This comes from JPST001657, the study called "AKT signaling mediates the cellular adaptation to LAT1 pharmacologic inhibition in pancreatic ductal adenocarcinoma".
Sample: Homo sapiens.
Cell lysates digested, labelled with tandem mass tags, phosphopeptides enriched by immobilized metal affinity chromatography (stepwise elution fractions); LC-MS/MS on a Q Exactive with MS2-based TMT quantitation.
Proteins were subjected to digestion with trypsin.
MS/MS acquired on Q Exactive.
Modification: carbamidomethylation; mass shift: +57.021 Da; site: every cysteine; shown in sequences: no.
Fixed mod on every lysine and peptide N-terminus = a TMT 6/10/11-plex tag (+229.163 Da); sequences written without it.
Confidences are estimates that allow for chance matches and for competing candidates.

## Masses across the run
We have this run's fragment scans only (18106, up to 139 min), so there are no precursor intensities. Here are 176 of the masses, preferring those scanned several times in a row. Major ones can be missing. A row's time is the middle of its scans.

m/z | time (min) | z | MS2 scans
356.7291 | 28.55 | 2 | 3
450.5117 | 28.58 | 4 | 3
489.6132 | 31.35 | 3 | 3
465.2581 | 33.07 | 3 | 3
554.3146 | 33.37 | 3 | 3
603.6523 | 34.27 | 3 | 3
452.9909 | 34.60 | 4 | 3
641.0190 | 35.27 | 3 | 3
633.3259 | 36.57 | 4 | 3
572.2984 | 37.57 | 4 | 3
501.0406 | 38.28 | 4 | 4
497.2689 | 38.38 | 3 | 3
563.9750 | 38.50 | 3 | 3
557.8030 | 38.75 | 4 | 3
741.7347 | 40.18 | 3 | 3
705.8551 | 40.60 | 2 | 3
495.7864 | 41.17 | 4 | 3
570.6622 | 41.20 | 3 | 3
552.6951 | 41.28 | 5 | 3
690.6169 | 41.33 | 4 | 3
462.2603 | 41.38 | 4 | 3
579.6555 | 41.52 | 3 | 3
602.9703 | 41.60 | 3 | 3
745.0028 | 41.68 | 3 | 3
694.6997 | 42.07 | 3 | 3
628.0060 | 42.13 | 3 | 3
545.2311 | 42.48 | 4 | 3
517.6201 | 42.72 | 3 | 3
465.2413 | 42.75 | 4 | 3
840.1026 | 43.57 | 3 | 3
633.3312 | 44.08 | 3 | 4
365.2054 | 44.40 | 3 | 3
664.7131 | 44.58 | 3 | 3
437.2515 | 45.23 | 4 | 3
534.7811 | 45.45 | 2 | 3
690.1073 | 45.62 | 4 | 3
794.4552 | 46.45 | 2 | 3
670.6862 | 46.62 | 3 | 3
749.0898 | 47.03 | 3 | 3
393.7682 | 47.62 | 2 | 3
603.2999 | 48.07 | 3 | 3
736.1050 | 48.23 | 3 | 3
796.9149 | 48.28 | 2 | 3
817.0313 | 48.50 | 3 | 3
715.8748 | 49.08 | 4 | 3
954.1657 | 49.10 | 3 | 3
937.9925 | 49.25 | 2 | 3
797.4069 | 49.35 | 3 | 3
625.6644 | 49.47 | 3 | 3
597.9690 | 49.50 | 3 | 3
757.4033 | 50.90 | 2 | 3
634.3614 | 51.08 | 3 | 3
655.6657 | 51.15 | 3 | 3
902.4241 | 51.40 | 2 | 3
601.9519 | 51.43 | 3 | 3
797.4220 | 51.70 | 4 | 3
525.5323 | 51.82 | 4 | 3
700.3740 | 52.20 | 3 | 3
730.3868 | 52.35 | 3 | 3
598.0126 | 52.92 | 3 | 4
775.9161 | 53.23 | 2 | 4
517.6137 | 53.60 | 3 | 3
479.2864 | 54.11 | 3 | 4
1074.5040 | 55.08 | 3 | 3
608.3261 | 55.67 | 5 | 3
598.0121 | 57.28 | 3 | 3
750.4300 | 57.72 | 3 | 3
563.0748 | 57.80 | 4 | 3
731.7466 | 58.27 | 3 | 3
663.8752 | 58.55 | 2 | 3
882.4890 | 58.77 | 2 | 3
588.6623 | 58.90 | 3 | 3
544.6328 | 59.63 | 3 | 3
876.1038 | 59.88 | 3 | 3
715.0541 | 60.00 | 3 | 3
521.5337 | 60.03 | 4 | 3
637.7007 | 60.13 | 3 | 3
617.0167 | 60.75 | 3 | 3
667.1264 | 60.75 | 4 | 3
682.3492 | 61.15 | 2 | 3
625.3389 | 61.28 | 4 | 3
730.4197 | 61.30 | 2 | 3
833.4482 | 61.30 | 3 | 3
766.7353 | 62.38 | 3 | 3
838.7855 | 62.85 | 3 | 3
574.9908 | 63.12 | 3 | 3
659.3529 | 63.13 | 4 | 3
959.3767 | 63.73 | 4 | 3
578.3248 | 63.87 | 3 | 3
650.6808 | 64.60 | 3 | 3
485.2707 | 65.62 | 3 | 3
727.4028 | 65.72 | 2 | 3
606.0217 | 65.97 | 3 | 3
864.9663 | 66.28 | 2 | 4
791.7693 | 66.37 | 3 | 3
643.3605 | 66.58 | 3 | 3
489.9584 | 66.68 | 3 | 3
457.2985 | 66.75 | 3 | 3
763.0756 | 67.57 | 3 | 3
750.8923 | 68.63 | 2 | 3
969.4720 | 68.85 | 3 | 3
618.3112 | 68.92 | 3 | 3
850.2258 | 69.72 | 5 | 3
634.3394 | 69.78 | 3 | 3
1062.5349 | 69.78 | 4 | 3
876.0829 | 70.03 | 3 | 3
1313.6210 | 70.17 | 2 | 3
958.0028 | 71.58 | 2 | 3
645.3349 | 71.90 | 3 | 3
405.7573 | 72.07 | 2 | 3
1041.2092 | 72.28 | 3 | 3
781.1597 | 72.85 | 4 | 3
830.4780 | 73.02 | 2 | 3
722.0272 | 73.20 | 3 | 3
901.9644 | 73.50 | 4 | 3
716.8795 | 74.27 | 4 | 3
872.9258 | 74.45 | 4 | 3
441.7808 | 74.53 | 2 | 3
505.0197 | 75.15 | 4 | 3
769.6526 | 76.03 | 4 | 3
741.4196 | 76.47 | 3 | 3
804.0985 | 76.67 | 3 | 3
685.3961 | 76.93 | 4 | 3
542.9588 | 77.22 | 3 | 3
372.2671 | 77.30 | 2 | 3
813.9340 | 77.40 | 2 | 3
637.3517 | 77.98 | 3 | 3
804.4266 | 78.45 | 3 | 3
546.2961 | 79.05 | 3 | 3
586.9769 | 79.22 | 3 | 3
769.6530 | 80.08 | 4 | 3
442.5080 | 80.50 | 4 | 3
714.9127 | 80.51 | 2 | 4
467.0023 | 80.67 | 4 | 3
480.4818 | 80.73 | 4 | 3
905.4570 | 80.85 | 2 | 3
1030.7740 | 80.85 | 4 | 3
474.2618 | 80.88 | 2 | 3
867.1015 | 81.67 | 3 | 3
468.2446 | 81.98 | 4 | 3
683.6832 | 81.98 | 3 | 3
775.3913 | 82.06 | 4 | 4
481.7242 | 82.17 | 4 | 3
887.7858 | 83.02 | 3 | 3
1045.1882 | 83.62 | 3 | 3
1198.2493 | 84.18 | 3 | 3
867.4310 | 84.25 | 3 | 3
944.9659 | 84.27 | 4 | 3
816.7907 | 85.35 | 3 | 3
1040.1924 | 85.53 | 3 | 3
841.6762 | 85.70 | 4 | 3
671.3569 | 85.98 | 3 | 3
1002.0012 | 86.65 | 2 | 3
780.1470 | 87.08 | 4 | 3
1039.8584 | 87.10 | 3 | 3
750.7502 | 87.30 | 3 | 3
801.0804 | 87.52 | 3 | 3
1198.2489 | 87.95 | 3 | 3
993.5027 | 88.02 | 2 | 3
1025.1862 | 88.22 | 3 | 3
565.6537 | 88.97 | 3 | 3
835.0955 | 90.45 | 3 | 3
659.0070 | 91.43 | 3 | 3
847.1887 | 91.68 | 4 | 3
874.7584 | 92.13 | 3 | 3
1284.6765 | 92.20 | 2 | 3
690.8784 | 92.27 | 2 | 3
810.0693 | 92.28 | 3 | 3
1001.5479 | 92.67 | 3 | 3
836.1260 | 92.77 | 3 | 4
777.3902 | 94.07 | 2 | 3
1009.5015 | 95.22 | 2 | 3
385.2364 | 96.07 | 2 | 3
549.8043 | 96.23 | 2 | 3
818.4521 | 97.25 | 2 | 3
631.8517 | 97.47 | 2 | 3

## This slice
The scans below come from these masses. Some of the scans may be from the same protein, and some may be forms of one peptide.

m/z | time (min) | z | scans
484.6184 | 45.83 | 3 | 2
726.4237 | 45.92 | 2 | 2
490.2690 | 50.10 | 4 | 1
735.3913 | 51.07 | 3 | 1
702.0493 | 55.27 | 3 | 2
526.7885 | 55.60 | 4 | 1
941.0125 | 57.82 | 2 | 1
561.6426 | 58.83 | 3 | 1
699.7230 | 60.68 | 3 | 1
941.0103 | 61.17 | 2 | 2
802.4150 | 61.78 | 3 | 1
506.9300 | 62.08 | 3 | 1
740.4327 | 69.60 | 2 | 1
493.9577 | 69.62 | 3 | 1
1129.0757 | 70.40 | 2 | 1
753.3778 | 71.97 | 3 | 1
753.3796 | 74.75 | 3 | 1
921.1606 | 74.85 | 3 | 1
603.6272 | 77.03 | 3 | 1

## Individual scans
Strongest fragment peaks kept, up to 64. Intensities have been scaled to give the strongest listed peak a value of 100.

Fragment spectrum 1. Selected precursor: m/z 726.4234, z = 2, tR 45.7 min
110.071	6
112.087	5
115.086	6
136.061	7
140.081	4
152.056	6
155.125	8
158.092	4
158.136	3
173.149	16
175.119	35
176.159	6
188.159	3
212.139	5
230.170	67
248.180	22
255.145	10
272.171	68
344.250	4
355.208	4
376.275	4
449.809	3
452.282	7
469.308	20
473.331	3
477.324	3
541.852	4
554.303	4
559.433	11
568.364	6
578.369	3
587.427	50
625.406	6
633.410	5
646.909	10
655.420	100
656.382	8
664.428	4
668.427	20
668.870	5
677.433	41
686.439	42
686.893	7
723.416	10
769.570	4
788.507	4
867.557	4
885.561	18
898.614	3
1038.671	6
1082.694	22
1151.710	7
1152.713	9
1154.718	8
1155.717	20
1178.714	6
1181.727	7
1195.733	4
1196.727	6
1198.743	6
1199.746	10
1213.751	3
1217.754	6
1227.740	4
Possible sequences:
1. KPLTTT(+79.97)PR 0.95
Source protein: Ribosomal RNA processing protein 1 homolog B (RRP1B, Q14684)
Ion assignments: 175.12: y1, 272.17: y2, 587.43: b1, 898.61: b4, 449.81: b4^2, 158.09: y1-17, 255.15: y2-17, 355.21: y3-98, 1082.69: b6-98, 541.85: b6-98^2, 559.43: a1, 769.57: a3, 677.43: p-98^2, 112.09: immonium R-17, 230.17: cleaved tag

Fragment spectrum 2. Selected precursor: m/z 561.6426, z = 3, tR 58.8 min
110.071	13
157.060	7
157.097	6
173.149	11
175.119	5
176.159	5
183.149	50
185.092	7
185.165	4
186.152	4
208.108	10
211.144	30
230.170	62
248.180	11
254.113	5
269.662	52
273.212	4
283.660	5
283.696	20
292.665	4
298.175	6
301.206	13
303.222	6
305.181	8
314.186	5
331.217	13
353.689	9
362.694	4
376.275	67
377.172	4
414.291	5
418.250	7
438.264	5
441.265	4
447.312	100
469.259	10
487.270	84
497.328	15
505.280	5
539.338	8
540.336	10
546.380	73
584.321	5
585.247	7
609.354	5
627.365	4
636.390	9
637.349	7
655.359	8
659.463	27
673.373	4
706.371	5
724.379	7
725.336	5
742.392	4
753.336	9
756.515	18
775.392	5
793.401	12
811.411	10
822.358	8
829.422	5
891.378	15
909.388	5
Possible sequences:
1. TSS(+79.97)PASSPLVAK 0.95
Source protein: Ribosomal RNA processing protein 1 homolog B (RRP1B, Q14684)
Ion assignments: 376.28: y1, 447.31: y2, 546.38: y3, 659.46: y4, 756.52: y5, 331.22: b1, 418.25: b2, 585.25: b3, 753.34: b5, 487.27: b3-98, 584.32: b4-98, 655.36: b5-98, 742.39: b6-98, 822.36: b6-18, 829.42: b7-98, 909.39: b7-18, 303.22: a1, 725.34: a5, 157.10: int(SP-28), 183.15: int(PL-28), 185.09: int(SP), 211.14: int(PL), 298.18: int(SPL), 230.17: cleaved tag

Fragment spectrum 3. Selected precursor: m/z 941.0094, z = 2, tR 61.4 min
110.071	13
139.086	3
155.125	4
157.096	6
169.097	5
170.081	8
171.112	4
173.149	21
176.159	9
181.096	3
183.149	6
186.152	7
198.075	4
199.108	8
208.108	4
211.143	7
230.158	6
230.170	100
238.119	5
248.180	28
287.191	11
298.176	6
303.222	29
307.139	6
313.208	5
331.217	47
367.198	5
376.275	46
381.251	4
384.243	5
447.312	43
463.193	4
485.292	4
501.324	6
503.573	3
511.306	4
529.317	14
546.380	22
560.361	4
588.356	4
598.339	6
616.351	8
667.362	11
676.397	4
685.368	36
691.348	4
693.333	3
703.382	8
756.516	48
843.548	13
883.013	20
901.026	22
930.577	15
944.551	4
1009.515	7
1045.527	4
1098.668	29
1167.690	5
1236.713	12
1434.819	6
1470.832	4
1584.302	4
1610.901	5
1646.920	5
Against scan 2, this peptide measures about 198.10 Da heavier. Shared peaks include that scan's b1, y1, y2, y3 and y5. Shifted by that mass: scan 2's b2 to 616.35 (b4 here).
Possible sequences:
1. TPTSS(+79.97)PASSPLVAK 0.99
Source protein: Ribosomal RNA processing protein 1 homolog B (RRP1B, Q14684)
Ion assignments: 376.28: y1, 447.31: y2, 546.38: y3, 756.52: y5, 843.55: y6, 930.58: y7, 1098.67: y9, 331.22: b1, 529.32: b3, 616.35: b4, 1167.69: y10-98, 511.31: b3-18, 598.34: b4-18, 685.37: b5-98, 303.22: a1, 501.32: a3, 588.36: a4, 169.10: int(PA), 171.11: int(VA), 181.10: int(PT-18), 183.15: int(PL-28), 199.11: int(PT), 211.14: int(PL), 298.18: int(SPL), 381.25: int(PLVA), 230.17: cleaved tag

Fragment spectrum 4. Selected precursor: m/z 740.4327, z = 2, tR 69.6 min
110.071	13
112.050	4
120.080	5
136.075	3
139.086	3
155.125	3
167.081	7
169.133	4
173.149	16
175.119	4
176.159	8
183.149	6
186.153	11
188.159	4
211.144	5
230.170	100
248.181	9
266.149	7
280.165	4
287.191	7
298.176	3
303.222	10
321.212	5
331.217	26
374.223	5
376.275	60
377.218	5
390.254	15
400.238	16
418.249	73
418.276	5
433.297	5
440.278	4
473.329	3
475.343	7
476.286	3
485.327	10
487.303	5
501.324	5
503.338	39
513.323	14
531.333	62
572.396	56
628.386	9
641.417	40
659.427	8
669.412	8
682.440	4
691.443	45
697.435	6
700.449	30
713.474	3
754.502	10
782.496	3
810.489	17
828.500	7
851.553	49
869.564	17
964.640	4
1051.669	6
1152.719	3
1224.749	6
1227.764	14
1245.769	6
Possible sequences:
1. TSLPLS(+79.97)PVK 0.99
Source protein: Ankyrin repeat and LEM domain-containing protein 2 (ANKLE2, Q86XL3)
Ion assignments: 376.28: y1, 475.34: y2, 572.40: y3, 331.22: b1, 418.25: b2, 531.33: b3, 628.39: b4, 641.42: y4-98, 321.21: y4-98^2, 754.50: y5-98, 851.55: y6-98, 964.64: y7-98, 1051.67: y8-98, 400.24: b2-18, 513.32: b3-18, 810.49: b6-98, 303.22: a1, 390.25: a2, 503.34: a3, 691.44: p-98^2, 183.15: int(LP-28), 211.14: int(LP), 280.17: int(SLP-18), 298.18: int(SLP), 230.17: cleaved tag

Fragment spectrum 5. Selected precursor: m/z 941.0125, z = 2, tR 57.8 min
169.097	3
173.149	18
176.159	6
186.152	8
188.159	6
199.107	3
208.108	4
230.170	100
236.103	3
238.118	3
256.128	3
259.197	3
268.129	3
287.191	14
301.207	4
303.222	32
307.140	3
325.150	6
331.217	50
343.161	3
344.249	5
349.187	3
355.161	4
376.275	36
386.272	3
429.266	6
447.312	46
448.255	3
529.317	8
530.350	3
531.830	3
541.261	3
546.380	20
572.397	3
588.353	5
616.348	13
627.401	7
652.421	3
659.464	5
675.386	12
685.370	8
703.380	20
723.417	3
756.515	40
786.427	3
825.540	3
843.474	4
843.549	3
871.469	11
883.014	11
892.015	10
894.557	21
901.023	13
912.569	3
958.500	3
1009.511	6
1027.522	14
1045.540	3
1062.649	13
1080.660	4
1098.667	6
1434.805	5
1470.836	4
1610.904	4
Same precursor as scan 3, but 4 min earlier. A modification may sit on another residue here, which would move the fragments between the two sites. The peaks in common include that scan's b1, b3, b4, y1, y2, y3 and y5.
Possible sequences:
1. TPTSSPASS(+79.97)PLVAK 0.90
2. TPTSSPAS(+79.97)SPLVAK 0.10
Positional isomers that this scan does not fully resolve.
Source protein: Ribosomal RNA processing protein 1 homolog B (RRP1B, Q14684)
Ion assignments for the leading candidate: 376.28: y1, 447.31: y2, 546.38: y3, 659.46: y4, 756.52: y5, 331.22: b1, 529.32: b3, 616.35: b4, 703.38: b5, 871.47: b7, 958.50: b8, 825.54: y6-98, 912.57: y7-98, 1080.66: y9-98, 685.37: b5-18, 1027.52: b9-98, 303.22: a1, 588.35: a4, 675.39: a5, 843.47: a7, 892.02: p-98^2, 169.10: int(PA), 199.11: int(PT), 238.12: int(SPA-18), 256.13: int(SPA), 343.16: int(SSPA), 541.26: int(PTSSPA), 230.17: cleaved tag

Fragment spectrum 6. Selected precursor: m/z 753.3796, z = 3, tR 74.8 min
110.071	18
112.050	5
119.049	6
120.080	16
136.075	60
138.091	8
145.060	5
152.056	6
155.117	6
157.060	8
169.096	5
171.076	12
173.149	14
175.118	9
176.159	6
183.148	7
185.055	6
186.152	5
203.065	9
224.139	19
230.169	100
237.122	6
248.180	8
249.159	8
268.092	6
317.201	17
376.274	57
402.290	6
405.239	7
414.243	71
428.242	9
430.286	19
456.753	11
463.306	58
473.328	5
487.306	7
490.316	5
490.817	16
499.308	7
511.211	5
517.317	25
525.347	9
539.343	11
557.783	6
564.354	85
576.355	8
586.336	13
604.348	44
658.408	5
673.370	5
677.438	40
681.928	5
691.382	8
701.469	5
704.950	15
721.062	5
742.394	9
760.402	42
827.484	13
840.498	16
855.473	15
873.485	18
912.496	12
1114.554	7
Possible sequences:
1. SLSSSS(+79.97)IGSN(+0.98)STYLTSK 0.40
2. SLSSSS(+79.97)IGSNSTYLTSK with an M+1 precursor 0.40
Either deamidation, or the instrument picked a heavier isotope.
Source protein: Adhesion G-protein coupled receptor G6 (ADGRG6, Q86SQ4), if the peptide is right
Ion assignments for the leading candidate: 376.27: y1, 463.31: y2, 564.35: y3, 677.44: y4, 840.50: y5, 317.20: b1, 430.29: b2, 517.32: b3, 604.35: b4, 691.38: b5, 499.31: b3-18, 586.34: b4-18, 673.37: b5-18, 760.40: b6-98, 873.49: b7-98, 402.29: a2, 576.36: a4, 145.06: int(GS), 185.06: int(SN(+0.98)-18), 203.07: int(SN(+0.98)), 136.08: immonium Y, 230.17: cleaved tag

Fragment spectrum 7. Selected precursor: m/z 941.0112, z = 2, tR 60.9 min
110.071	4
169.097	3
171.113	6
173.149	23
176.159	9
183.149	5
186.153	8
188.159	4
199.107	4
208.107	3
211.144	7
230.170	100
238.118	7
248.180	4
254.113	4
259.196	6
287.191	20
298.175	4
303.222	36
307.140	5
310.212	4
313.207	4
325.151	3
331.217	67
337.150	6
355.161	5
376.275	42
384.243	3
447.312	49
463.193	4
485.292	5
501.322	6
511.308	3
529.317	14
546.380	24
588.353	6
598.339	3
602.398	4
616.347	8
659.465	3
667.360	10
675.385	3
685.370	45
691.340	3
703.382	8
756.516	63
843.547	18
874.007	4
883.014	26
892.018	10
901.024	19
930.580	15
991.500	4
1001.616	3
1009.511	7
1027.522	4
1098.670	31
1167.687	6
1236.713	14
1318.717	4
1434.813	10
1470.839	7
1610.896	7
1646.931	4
Same precursor as scan 5, but 3 min later. A modification may sit on another residue here, which would move the fragments between the two sites. Shared peaks include scan 5's b1, b3, b4, y1, y2, y3, y4 and y5.
Possible sequences:
1. TPTSS(+79.97)PASSPLVAK 0.99
Source protein: Ribosomal RNA processing protein 1 homolog B (RRP1B, Q14684)
Ion assignments: 376.28: y1, 447.31: y2, 546.38: y3, 659.47: y4, 756.52: y5, 843.55: y6, 930.58: y7, 1001.62: y8, 1098.67: y9, 331.22: b1, 529.32: b3, 616.35: b4, 1167.69: y10-98, 511.31: b3-18, 598.34: b4-18, 685.37: b5-98, 1027.52: b9-98, 303.22: a1, 588.35: a4, 892.02: p-98^2, 169.10: int(PA), 171.11: int(VA), 183.15: int(PL-28), 199.11: int(PT), 211.14: int(PL), 298.18: int(SPL), 310.21: int(PLV), 230.17: cleaved tag

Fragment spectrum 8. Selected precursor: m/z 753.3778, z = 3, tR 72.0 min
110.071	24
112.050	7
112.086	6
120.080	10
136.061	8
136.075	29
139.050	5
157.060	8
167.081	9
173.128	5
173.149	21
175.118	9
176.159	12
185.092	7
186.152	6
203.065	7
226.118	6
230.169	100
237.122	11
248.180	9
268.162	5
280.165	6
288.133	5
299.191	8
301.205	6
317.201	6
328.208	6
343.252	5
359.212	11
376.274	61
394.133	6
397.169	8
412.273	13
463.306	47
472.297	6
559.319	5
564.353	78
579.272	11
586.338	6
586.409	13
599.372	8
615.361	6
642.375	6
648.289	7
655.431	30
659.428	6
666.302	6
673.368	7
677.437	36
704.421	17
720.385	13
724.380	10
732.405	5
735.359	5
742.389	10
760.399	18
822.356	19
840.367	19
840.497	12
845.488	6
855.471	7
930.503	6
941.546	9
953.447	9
Possible sequences:
1. S(+79.97)LSSSSIGSNSTYLTSK with an M+1 precursor 0.65
2. SLS(+79.97)SSSIGSNSTYLTSK with an M+1 precursor 0.15
3. SLSS(+79.97)SSIGSNSTYLTSK with an M+1 precursor 0.10
Positional isomers that this scan does not fully resolve.
Source protein: Adhesion G-protein coupled receptor G6 (ADGRG6, Q86SQ4)
Ion assignments for the leading candidate: 376.27: y1, 463.31: y2, 564.35: y3, 677.44: y4, 840.50: y5, 941.55: y6, 397.17: b1, 659.43: y4-18, 412.27: b2-98, 579.27: b3-18, 586.34: b4-98, 666.30: b4-18, 673.37: b5-98, 760.40: b6-98, 840.37: b6-18, 953.45: b7-18, 930.50: b8-98, 720.39: p-98^3, 136.08: immonium Y, 230.17: cleaved tag

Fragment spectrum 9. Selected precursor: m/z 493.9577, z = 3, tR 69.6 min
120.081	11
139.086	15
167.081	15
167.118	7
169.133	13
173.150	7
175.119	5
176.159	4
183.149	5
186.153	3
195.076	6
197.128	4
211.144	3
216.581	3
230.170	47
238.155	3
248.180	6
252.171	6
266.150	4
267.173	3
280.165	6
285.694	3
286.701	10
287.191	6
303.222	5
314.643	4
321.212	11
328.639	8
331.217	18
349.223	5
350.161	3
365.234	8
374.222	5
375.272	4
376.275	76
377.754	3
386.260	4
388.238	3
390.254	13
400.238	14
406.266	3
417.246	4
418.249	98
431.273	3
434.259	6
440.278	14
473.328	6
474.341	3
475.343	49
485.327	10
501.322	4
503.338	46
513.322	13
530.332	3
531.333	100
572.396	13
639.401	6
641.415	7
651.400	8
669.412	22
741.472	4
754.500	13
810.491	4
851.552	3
The same neutral mass as scan 4, in a different charge state and at about the same time. The peaks in common include that scan's b1, b2, b3, y1, y2 and y3.
Possible sequences:
1. TSLPLS(+79.97)PVK 0.99
Source protein: Ankyrin repeat and LEM domain-containing protein 2 (ANKLE2, Q86XL3)
Ion assignments: 376.28: y1, 475.34: y2, 572.40: y3, 286.70: y3^2, 331.22: b1, 418.25: b2, 531.33: b3, 741.47: b5, 641.42: y4-98, 321.21: y4-98^2, 754.50: y5-98, 377.75: y5-98^2, 851.55: y6-98, 400.24: b2-18, 513.32: b3-18, 810.49: b6-98, 303.22: a1, 390.25: a2, 503.34: a3, 169.13: int(PV-28), 183.15: int(LP-28), 197.13: int(PV), 211.14: int(LP), 230.17: cleaved tag

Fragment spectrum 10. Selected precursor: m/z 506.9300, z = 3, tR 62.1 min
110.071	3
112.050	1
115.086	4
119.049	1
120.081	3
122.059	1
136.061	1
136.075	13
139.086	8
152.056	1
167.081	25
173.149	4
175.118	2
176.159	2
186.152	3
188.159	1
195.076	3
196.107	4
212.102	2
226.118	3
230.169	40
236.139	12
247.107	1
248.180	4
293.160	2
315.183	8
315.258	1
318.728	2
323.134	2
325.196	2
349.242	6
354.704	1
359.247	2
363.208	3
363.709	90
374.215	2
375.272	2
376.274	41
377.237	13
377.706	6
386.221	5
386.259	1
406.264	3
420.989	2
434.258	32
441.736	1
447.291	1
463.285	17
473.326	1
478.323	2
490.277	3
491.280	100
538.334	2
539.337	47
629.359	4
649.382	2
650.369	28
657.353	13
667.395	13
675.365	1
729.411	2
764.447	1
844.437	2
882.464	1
Possible sequences:
1. FGGPS(+79.97)PQYK 0.99
Source protein: Ubiquitin carboxyl-terminal hydrolase 54 (USP54, Q70EL1)
Ion assignments: 376.27: y1, 539.34: y2, 667.40: y3, 764.45: y4, 377.24: b1, 434.26: b2, 491.28: b3, 359.25: y1-17, 649.38: y3-18, 650.37: y3-17, 374.22: y4-17^2, 657.35: b5-98, 882.46: b7-98, 349.24: a1, 406.26: a2, 463.29: a3, 212.10: int(GGP), 226.12: int(PQ), 120.08: immonium F, 136.08: immonium Y, 230.17: cleaved tag

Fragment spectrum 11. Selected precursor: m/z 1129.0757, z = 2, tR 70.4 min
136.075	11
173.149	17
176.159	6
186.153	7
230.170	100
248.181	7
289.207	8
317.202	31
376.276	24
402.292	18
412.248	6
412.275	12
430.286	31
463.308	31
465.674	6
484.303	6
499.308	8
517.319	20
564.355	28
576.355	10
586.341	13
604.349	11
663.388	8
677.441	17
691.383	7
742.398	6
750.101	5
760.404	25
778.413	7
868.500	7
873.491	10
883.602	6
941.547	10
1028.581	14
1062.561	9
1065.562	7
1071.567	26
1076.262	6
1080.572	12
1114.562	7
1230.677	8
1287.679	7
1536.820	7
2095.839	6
Possible sequences:
1. SLSSSSIGS(+79.97)NSTYLTSK 0.75
2. SLSSSS(+79.97)IGSNSTYLTSK 0.20
Positional isomers that this scan does not fully resolve.
Source protein: Adhesion G-protein coupled receptor G6 (ADGRG6, Q86SQ4)
Ion assignments for the leading candidate: 376.28: y1, 463.31: y2, 564.36: y3, 677.44: y4, 941.55: y6, 1028.58: y7, 317.20: b1, 430.29: b2, 517.32: b3, 604.35: b4, 691.38: b5, 778.41: b6, 412.28: b2-18, 499.31: b3-18, 586.34: b4-18, 760.40: b6-18, 873.49: b7-18, 289.21: a1, 402.29: a2, 576.36: a4, 663.39: a5, 136.08: immonium Y, 230.17: cleaved tag

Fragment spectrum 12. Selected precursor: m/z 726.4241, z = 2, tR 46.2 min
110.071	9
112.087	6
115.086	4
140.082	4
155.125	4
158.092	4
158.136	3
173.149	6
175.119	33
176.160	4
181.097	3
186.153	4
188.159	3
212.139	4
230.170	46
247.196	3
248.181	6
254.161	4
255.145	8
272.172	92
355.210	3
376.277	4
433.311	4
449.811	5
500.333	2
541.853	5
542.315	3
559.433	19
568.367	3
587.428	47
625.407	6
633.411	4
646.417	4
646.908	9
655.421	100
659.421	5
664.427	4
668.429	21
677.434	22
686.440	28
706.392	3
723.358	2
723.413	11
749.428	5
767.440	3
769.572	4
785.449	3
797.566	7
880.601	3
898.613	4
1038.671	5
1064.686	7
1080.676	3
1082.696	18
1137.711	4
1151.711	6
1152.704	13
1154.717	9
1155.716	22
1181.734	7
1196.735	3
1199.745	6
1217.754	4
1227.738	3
Same precursor as scan 1. Shared peaks include that scan's b1, b4, b4^2, y1 and y2.
Possible sequences:
1. KPLTTT(+79.97)PR 0.99
Source protein: Ribosomal RNA processing protein 1 homolog B (RRP1B, Q14684)
Ion assignments: 175.12: y1, 272.17: y2, 587.43: b1, 797.57: b3, 898.61: b4, 449.81: b4^2, 500.33: b5^2, 158.09: y1-17, 254.16: y2-18, 255.15: y2-17, 355.21: y3-98, 767.44: y7-98, 880.60: b4-18, 1082.70: b6-98, 541.85: b6-98^2, 559.43: a1, 769.57: a3, 677.43: p-98^2, 112.09: immonium R-17, 230.17: cleaved tag

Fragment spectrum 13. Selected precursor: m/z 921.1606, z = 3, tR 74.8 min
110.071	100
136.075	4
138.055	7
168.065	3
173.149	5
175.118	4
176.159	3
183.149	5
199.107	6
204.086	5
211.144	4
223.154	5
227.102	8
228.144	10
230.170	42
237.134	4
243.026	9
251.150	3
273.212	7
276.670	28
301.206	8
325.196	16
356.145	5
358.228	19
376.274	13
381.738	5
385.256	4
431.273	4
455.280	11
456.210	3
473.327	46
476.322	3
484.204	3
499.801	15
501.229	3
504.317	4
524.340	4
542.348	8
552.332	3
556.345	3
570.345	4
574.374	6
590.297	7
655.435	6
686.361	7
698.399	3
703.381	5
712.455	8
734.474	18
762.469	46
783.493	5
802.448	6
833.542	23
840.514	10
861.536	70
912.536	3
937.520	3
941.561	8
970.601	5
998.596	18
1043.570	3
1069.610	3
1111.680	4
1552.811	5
Possible sequences:
1. AGPPPLVHIPEEGAQTGAGLS(+79.97)PK 0.99
Source protein: Phospholipid phosphatase-related protein type 3 (PLPPR3, Q6T4P5)
Ion assignments: 376.27: y1, 473.33: y2, 301.21: b1, 358.23: b2, 455.28: b3, 552.33: b4, 762.47: b6, 861.54: b7, 998.60: b8, 499.80: b8^2, 1111.68: b9, 556.35: b9^2, 542.35: y3-98, 655.44: y4-98, 712.46: y5-98, 783.49: y6-98, 840.51: y7-98, 941.56: y8-98, 1069.61: y9-98, 1552.81: y14-98, 273.21: a1, 524.34: a4, 734.47: a6, 833.54: a7, 970.60: a8, 183.15: int(PL-28), 199.11: int(PE-28), 211.14: int(PL), 223.15: int(HI-28), 227.10: int(PE), 237.13: int(VH), 251.15: int(HI), 356.15: int(PEE), 484.20: int(PEEGA), 504.32: int(PPPLV), 110.07: immonium H, 230.17: cleaved tag

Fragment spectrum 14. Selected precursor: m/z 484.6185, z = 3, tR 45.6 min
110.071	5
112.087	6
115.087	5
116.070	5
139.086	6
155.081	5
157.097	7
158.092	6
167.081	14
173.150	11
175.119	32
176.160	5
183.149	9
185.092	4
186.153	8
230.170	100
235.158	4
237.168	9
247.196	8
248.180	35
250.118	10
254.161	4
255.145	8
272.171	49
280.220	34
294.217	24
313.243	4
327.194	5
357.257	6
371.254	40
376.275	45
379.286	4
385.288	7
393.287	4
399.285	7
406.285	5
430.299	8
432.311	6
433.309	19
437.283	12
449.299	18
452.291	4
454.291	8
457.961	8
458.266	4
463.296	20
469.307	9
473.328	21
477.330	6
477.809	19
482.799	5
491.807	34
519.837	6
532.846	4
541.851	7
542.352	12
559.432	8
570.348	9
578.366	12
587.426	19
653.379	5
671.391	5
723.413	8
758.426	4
The same neutral mass as scan 12, at another charge. The peaks in common include scan 12's b1, y1 and y2.
Possible sequences:
1. KPLTTT(+79.97)PR 0.80
2. KPLTT(+79.97)TPR 0.05
3. KPLT(+79.97)TTPR 0.05
Positional isomers that this scan does not fully resolve.
Source protein: Ribosomal RNA processing protein 1 homolog B (RRP1B, Q14684)
Ion assignments for the leading candidate: 175.12: y1, 272.17: y2, 587.43: b1, 294.22: b1^2, 399.29: b3^2, 158.09: y1-17, 254.16: y2-18, 255.15: y2-17, 541.85: b6-98^2, 559.43: a1, 112.09: immonium R-17, 230.17: cleaved tag

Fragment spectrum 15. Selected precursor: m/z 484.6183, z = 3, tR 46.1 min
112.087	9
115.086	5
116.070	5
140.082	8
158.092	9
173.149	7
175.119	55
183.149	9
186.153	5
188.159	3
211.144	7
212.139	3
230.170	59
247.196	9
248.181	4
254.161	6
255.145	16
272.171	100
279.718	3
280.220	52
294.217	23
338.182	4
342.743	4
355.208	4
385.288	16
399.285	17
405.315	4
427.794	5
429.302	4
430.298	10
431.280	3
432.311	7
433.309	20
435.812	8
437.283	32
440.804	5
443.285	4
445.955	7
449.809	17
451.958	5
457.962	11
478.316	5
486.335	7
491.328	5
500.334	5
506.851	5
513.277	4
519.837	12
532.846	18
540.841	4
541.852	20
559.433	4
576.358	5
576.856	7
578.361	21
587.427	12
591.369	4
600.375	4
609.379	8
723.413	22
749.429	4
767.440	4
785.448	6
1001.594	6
Same neutral mass as scan 12, at another charge and at about the same time. Shared peaks include that scan's b1, b4^2, b5^2, y1 and y2.
Possible sequences:
1. KPLTTT(+79.97)PR 0.95
Source protein: Ribosomal RNA processing protein 1 homolog B (RRP1B, Q14684)
Ion assignments: 175.12: y1, 272.17: y2, 587.43: b1, 294.22: b1^2, 342.74: b2^2, 399.29: b3^2, 449.81: b4^2, 500.33: b5^2, 158.09: y1-17, 254.16: y2-18, 255.15: y2-17, 355.21: y3-98, 767.44: y7-98, 440.80: b4-18^2, 491.33: b5-18^2, 541.85: b6-98^2, 559.43: a1, 451.96: p-98^3, 112.09: immonium R-17, 230.17: cleaved tag

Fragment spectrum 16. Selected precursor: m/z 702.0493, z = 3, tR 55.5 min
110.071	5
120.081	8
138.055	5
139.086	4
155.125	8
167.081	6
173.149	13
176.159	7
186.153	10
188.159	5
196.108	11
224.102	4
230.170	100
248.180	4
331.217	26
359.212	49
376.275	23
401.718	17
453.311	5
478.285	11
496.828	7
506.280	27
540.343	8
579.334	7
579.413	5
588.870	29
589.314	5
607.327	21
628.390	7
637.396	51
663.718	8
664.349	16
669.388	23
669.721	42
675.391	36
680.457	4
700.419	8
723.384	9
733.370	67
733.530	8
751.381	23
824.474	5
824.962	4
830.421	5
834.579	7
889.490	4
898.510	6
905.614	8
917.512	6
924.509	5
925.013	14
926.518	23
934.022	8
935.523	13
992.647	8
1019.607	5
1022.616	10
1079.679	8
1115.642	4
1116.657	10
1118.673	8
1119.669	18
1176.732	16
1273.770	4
Possible sequences:
1. EFTGS(+79.97)PPSSATKK 0.99
Source protein: TBC1 domain family member 5 (TBC1D5, Q92609)
Ion assignments: 376.28: y1, 733.53: y2, 834.58: y3, 905.61: y4, 453.31: y4^2, 992.65: y5, 496.83: y5^2, 1079.68: y6, 540.34: y6^2, 1176.73: y7, 588.87: y7^2, 637.40: y8^2, 359.21: b1, 506.28: b2, 607.33: b3, 664.35: b4, 628.39: y8-18^2, 700.42: y10-98^2, 824.47: y12-98^2, 589.31: b3-18, 733.37: b5-98, 830.42: b6-98, 331.22: a1, 478.29: a2, 579.33: a3, 669.39: p-98^3, 120.08: immonium F, 230.17: cleaved tag, 669.72: p-98^3+i

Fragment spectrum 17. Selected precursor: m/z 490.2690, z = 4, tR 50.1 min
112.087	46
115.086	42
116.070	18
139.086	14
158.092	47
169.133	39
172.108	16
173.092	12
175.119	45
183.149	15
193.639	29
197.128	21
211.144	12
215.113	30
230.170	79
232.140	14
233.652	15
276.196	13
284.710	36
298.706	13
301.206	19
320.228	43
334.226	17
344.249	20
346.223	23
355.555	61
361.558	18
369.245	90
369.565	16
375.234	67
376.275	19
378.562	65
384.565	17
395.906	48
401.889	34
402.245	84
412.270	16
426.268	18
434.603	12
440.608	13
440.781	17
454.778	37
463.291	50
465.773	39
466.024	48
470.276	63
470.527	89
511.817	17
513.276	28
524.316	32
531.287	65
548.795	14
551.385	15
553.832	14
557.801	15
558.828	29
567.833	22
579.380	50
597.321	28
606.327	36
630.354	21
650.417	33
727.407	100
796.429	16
Possible sequences:
1. RPLAPSGRS(+79.97)PVEGLGR 0.98
Source protein: U5 small nuclear ribonucleoprotein TSSC4 (TSSC4, Q9Y5U2)
Ion assignments: 175.12: y1, 232.14: y2, 402.25: y4, 531.29: y5, 630.35: y6, 727.41: y7, 193.64: b1^2, 298.71: b3^2, 334.23: b4^2, 426.27: b6^2, 454.78: b7^2, 355.56: b8^3, 158.09: y1-17, 215.11: y2-17, 513.28: y5-18, 796.43: y8-98, 548.80: y11-98^2, 597.32: y12-98^2, 233.65: b2-17^2, 579.38: b3-17, 650.42: b4-17, 524.32: b8-17^2, 465.77: p-98^4, 112.09: immonium R-17, 230.17: cleaved tag, 466.02: p-98^4+i

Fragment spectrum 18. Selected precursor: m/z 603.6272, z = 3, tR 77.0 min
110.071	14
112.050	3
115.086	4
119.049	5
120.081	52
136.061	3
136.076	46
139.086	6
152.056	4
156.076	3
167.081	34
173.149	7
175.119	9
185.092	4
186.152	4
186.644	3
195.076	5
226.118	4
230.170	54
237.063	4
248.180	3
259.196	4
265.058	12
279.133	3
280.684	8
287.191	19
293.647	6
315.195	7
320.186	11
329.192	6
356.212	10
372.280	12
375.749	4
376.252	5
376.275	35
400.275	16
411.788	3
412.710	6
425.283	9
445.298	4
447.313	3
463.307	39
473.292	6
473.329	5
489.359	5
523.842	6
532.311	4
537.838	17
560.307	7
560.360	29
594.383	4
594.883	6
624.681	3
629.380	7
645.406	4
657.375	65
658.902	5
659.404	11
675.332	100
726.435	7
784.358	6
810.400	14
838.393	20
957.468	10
Possible sequences:
1. GICDYFPS(+79.97)PSK 0.99
Source protein: Ankyrin repeat and LEM domain-containing protein 2 (ANKLE2, Q86XL3)
Ion assignments: 376.28: y1, 463.31: y2, 560.36: y3, 280.68: y3^2, 412.71: y5^2, 287.19: b1, 400.28: b2, 560.31: b3, 675.33: b4, 838.39: b5, 445.30: y2-18, 629.38: y4-98, 315.20: y4-98^2, 726.44: y5-98, 259.20: a1, 372.28: a2, 532.31: a3, 810.40: a5, 167.08: int(PS-18), 185.09: int(PS), 237.06: int(PS(+79.97)-28), 265.06: int(PS(+79.97)), 120.08: immonium F, 136.08: immonium Y, 230.17: cleaved tag

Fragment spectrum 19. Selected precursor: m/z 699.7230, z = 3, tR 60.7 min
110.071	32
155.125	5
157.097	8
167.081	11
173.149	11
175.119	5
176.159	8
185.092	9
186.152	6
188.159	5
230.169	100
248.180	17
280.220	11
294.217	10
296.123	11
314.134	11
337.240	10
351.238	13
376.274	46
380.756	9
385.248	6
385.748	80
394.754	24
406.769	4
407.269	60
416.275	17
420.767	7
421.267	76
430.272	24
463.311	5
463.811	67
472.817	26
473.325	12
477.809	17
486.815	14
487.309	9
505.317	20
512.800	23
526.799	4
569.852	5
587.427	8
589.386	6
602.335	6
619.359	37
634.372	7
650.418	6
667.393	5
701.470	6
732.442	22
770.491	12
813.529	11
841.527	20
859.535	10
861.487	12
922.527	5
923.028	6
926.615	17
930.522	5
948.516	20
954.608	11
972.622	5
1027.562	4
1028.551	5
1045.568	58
Possible sequences:
1. KNS(+79.97)AIPSELNEK 0.99
Source protein: Optineurin (OPTN, Q96CV9)
Ion assignments: 376.27: y1, 505.32: y2, 619.36: y3, 732.44: y4, 861.49: y5, 948.52: y6, 1045.57: y7, 587.43: b1, 294.22: b1^2, 701.47: b2, 351.24: b2^2, 526.80: b5^2, 487.31: y2-18, 602.34: y3-17, 1027.56: y7-18, 1028.55: y7-17, 770.49: b3-98, 385.75: b3-98^2, 841.53: b4-98, 421.27: b4-98^2, 954.61: b5-98, 477.81: b5-98^2, 569.85: b7-98^2, 634.37: b8-98^2, 157.10: int(PS-28), 167.08: int(PS-18), 185.09: int(PS), 296.12: int(PSE-18), 314.13: int(PSE), 230.17: cleaved tag

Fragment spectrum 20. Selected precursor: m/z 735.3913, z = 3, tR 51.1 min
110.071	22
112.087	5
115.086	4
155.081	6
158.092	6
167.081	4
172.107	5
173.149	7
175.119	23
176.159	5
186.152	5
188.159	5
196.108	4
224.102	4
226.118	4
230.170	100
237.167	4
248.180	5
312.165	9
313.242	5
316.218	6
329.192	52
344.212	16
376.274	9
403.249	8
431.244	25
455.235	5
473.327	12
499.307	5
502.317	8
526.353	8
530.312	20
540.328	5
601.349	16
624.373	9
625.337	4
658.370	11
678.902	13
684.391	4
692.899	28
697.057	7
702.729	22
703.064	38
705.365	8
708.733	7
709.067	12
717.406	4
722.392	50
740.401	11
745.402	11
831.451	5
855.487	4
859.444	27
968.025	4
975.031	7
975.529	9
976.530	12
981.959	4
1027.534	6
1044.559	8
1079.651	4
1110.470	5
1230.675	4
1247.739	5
Possible sequences:
1. NSVAGSNPAKPGLGS(+79.97)PGR 0.99
Source protein: Ankyrin repeat and LEM domain-containing protein 2 (ANKLE2, Q86XL3)
Ion assignments: 175.12: y1, 329.19: y3, 344.21: b1, 431.24: b2, 530.31: b3, 601.35: b4, 658.37: b5, 745.40: b6, 859.44: b7, 1027.53: b9, 692.90: b10^2, 158.09: y1-17, 312.17: y3-17, 455.24: y5-98, 625.34: y7-98, 722.39: y8-98, 1079.65: y9-98, 540.33: y9-98^2, 1247.74: y11-98, 624.37: y11-98^2, 684.39: b10-17^2, 316.22: a1, 403.25: a2, 502.32: a3, 717.41: a6, 831.45: a7, 702.73: p-98^3, 155.08: int(PG), 526.35: int(PAK), 112.09: immonium R-17, 230.17: cleaved tag, 703.06: p-98^3+i

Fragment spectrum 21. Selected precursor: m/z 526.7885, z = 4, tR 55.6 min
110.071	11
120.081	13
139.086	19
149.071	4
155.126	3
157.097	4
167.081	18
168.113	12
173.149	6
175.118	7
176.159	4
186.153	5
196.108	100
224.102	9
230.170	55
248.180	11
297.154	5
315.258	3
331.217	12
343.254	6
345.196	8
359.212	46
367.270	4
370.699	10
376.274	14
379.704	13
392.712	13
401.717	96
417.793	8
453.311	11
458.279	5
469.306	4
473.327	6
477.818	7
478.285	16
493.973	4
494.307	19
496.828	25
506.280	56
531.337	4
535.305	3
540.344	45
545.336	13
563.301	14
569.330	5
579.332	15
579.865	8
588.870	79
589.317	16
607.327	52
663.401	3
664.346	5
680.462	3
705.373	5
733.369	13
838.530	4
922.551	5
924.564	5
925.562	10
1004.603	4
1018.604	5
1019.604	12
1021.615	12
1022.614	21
The same neutral mass as scan 16, in a different charge state and at about the same time. Recurring here: scan 16's b2, b3, b4, y1, y4^2, y5^2, y6^2 and y7^2.
Possible sequences:
1. EFTGS(+79.97)PPSSATKK 0.95
Source protein: TBC1 domain family member 5 (TBC1D5, Q92609)
Ion assignments: 376.27: y1, 367.27: y2^2, 417.79: y3^2, 453.31: y4^2, 496.83: y5^2, 540.34: y6^2, 588.87: y7^2, 359.21: b1, 506.28: b2, 607.33: b3, 664.35: b4, 531.34: y6-18^2, 579.87: y7-18^2, 589.32: b3-18, 733.37: b5-98, 331.22: a1, 478.29: a2, 579.33: a3, 120.08: immonium F, 230.17: cleaved tag

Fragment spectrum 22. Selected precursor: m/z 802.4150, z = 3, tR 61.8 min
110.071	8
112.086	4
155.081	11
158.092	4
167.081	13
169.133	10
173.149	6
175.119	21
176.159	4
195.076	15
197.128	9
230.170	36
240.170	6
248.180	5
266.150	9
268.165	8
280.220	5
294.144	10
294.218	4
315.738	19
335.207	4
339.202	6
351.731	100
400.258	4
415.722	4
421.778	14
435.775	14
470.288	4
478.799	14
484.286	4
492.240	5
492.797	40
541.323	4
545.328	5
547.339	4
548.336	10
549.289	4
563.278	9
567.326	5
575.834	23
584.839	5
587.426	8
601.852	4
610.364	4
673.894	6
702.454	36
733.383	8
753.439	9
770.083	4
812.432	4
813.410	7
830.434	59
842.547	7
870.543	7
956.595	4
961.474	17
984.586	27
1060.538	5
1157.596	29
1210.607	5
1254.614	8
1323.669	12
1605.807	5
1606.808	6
Possible sequences:
1. KDPANPS(+79.97)PVMPGIATSER 0.99
Source protein: Ubiquitin carboxyl-terminal hydrolase 54 (USP54, Q70EL1)
Ion assignments: 175.12: y1, 492.24: y4, 563.28: y5, 733.38: y7, 830.43: y8, 415.72: y8^2, 961.47: y9, 1060.54: y10, 1157.60: y11, 587.43: b1, 294.22: b1^2, 702.45: b2, 351.73: b2^2, 400.26: b3^2, 870.54: b4, 435.78: b4^2, 984.59: b5, 492.80: b5^2, 541.32: b6^2, 158.09: y1-17, 812.43: y8-18, 813.41: y8-17, 1323.67: y13-98, 1605.81: y16-98, 484.29: b5-17^2, 575.83: b7-98^2, 673.89: b9-98^2, 842.55: a4, 956.60: a5, 155.08: int(PG), 169.13: int(PV-28), 197.13: int(PV), 268.17: int(PGI), 339.20: int(PGIA), 112.09: immonium R-17, 230.17: cleaved tag, 1606.81: y16-98+i

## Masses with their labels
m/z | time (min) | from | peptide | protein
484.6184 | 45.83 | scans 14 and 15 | KPLTTT(+79.97)PR | RRP1B
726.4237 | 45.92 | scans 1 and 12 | KPLTTT(+79.97)PR | RRP1B
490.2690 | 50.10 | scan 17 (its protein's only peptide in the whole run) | RPLAPSGRS(+79.97)PVEGLGR | TSSC4 (rests on one peptide)
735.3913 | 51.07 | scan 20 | NSVAGSNPAKPGLGS(+79.97)PGR | ANKLE2
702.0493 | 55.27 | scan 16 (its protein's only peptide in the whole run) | EFTGS(+79.97)PPSSATKK | TBC1D5 (rests on one peptide)
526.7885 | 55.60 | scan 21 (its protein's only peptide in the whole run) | EFTGS(+79.97)PPSSATKK | TBC1D5 (rests on one peptide)
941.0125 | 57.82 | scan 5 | TPTSSPASS(+79.97)PLVAK (site uncertain) | RRP1B
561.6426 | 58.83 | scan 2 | TSS(+79.97)PASSPLVAK | RRP1B
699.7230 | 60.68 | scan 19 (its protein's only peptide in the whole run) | KNS(+79.97)AIPSELNEK | OPTN (rests on one peptide)
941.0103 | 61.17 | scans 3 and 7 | TPTSS(+79.97)PASSPLVAK | RRP1B
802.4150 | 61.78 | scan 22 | KDPANPS(+79.97)PVMPGIATSER | USP54
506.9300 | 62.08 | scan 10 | FGGPS(+79.97)PQYK | USP54
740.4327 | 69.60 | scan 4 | TSLPLS(+79.97)PVK | ANKLE2
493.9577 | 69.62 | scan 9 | TSLPLS(+79.97)PVK | ANKLE2
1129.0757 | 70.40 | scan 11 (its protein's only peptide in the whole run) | SLSSSSIGS(+79.97)NSTYLTSK (site uncertain) | ADGRG6 (rests on one peptide)
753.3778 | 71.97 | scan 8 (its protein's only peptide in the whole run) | S(+79.97)LSSSSIGSNSTYLTSK with an M+1 precursor (site uncertain) | ADGRG6 (rests on one peptide)
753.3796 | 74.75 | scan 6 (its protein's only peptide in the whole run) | SLSSSS(+79.97)IGSN(+0.98)STYLTSK (only a guess) | ADGRG6, if the peptide is right (rests on one peptide)
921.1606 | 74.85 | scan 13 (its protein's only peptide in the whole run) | AGPPPLVHIPEEGAQTGAGLS(+79.97)PK | PLPPR3 (rests on one peptide)
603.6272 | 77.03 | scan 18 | GICDYFPS(+79.97)PSK | ANKLE2

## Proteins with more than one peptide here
- Scans 1, 2, 3, 5, 7, 12, 14 and 15: 3 peptides of Ribosomal RNA processing protein 1 homolog B (RRP1B, Q14684). These scans cover residues 728-749 of its 758 residues.
- Scans 4, 9, 18 and 20: 3 peptides of Ankyrin repeat and LEM domain-containing protein 2 (ANKLE2, Q86XL3). These scans cover residues 252-271 and 900-917 of its 938 residues.
- Scans 10 and 22: 2 peptides of Ubiquitin carboxyl-terminal hydrolase 54 (USP54, Q70EL1). These scans cover residues 628-636 and 1030-1047 of its 1684 residues.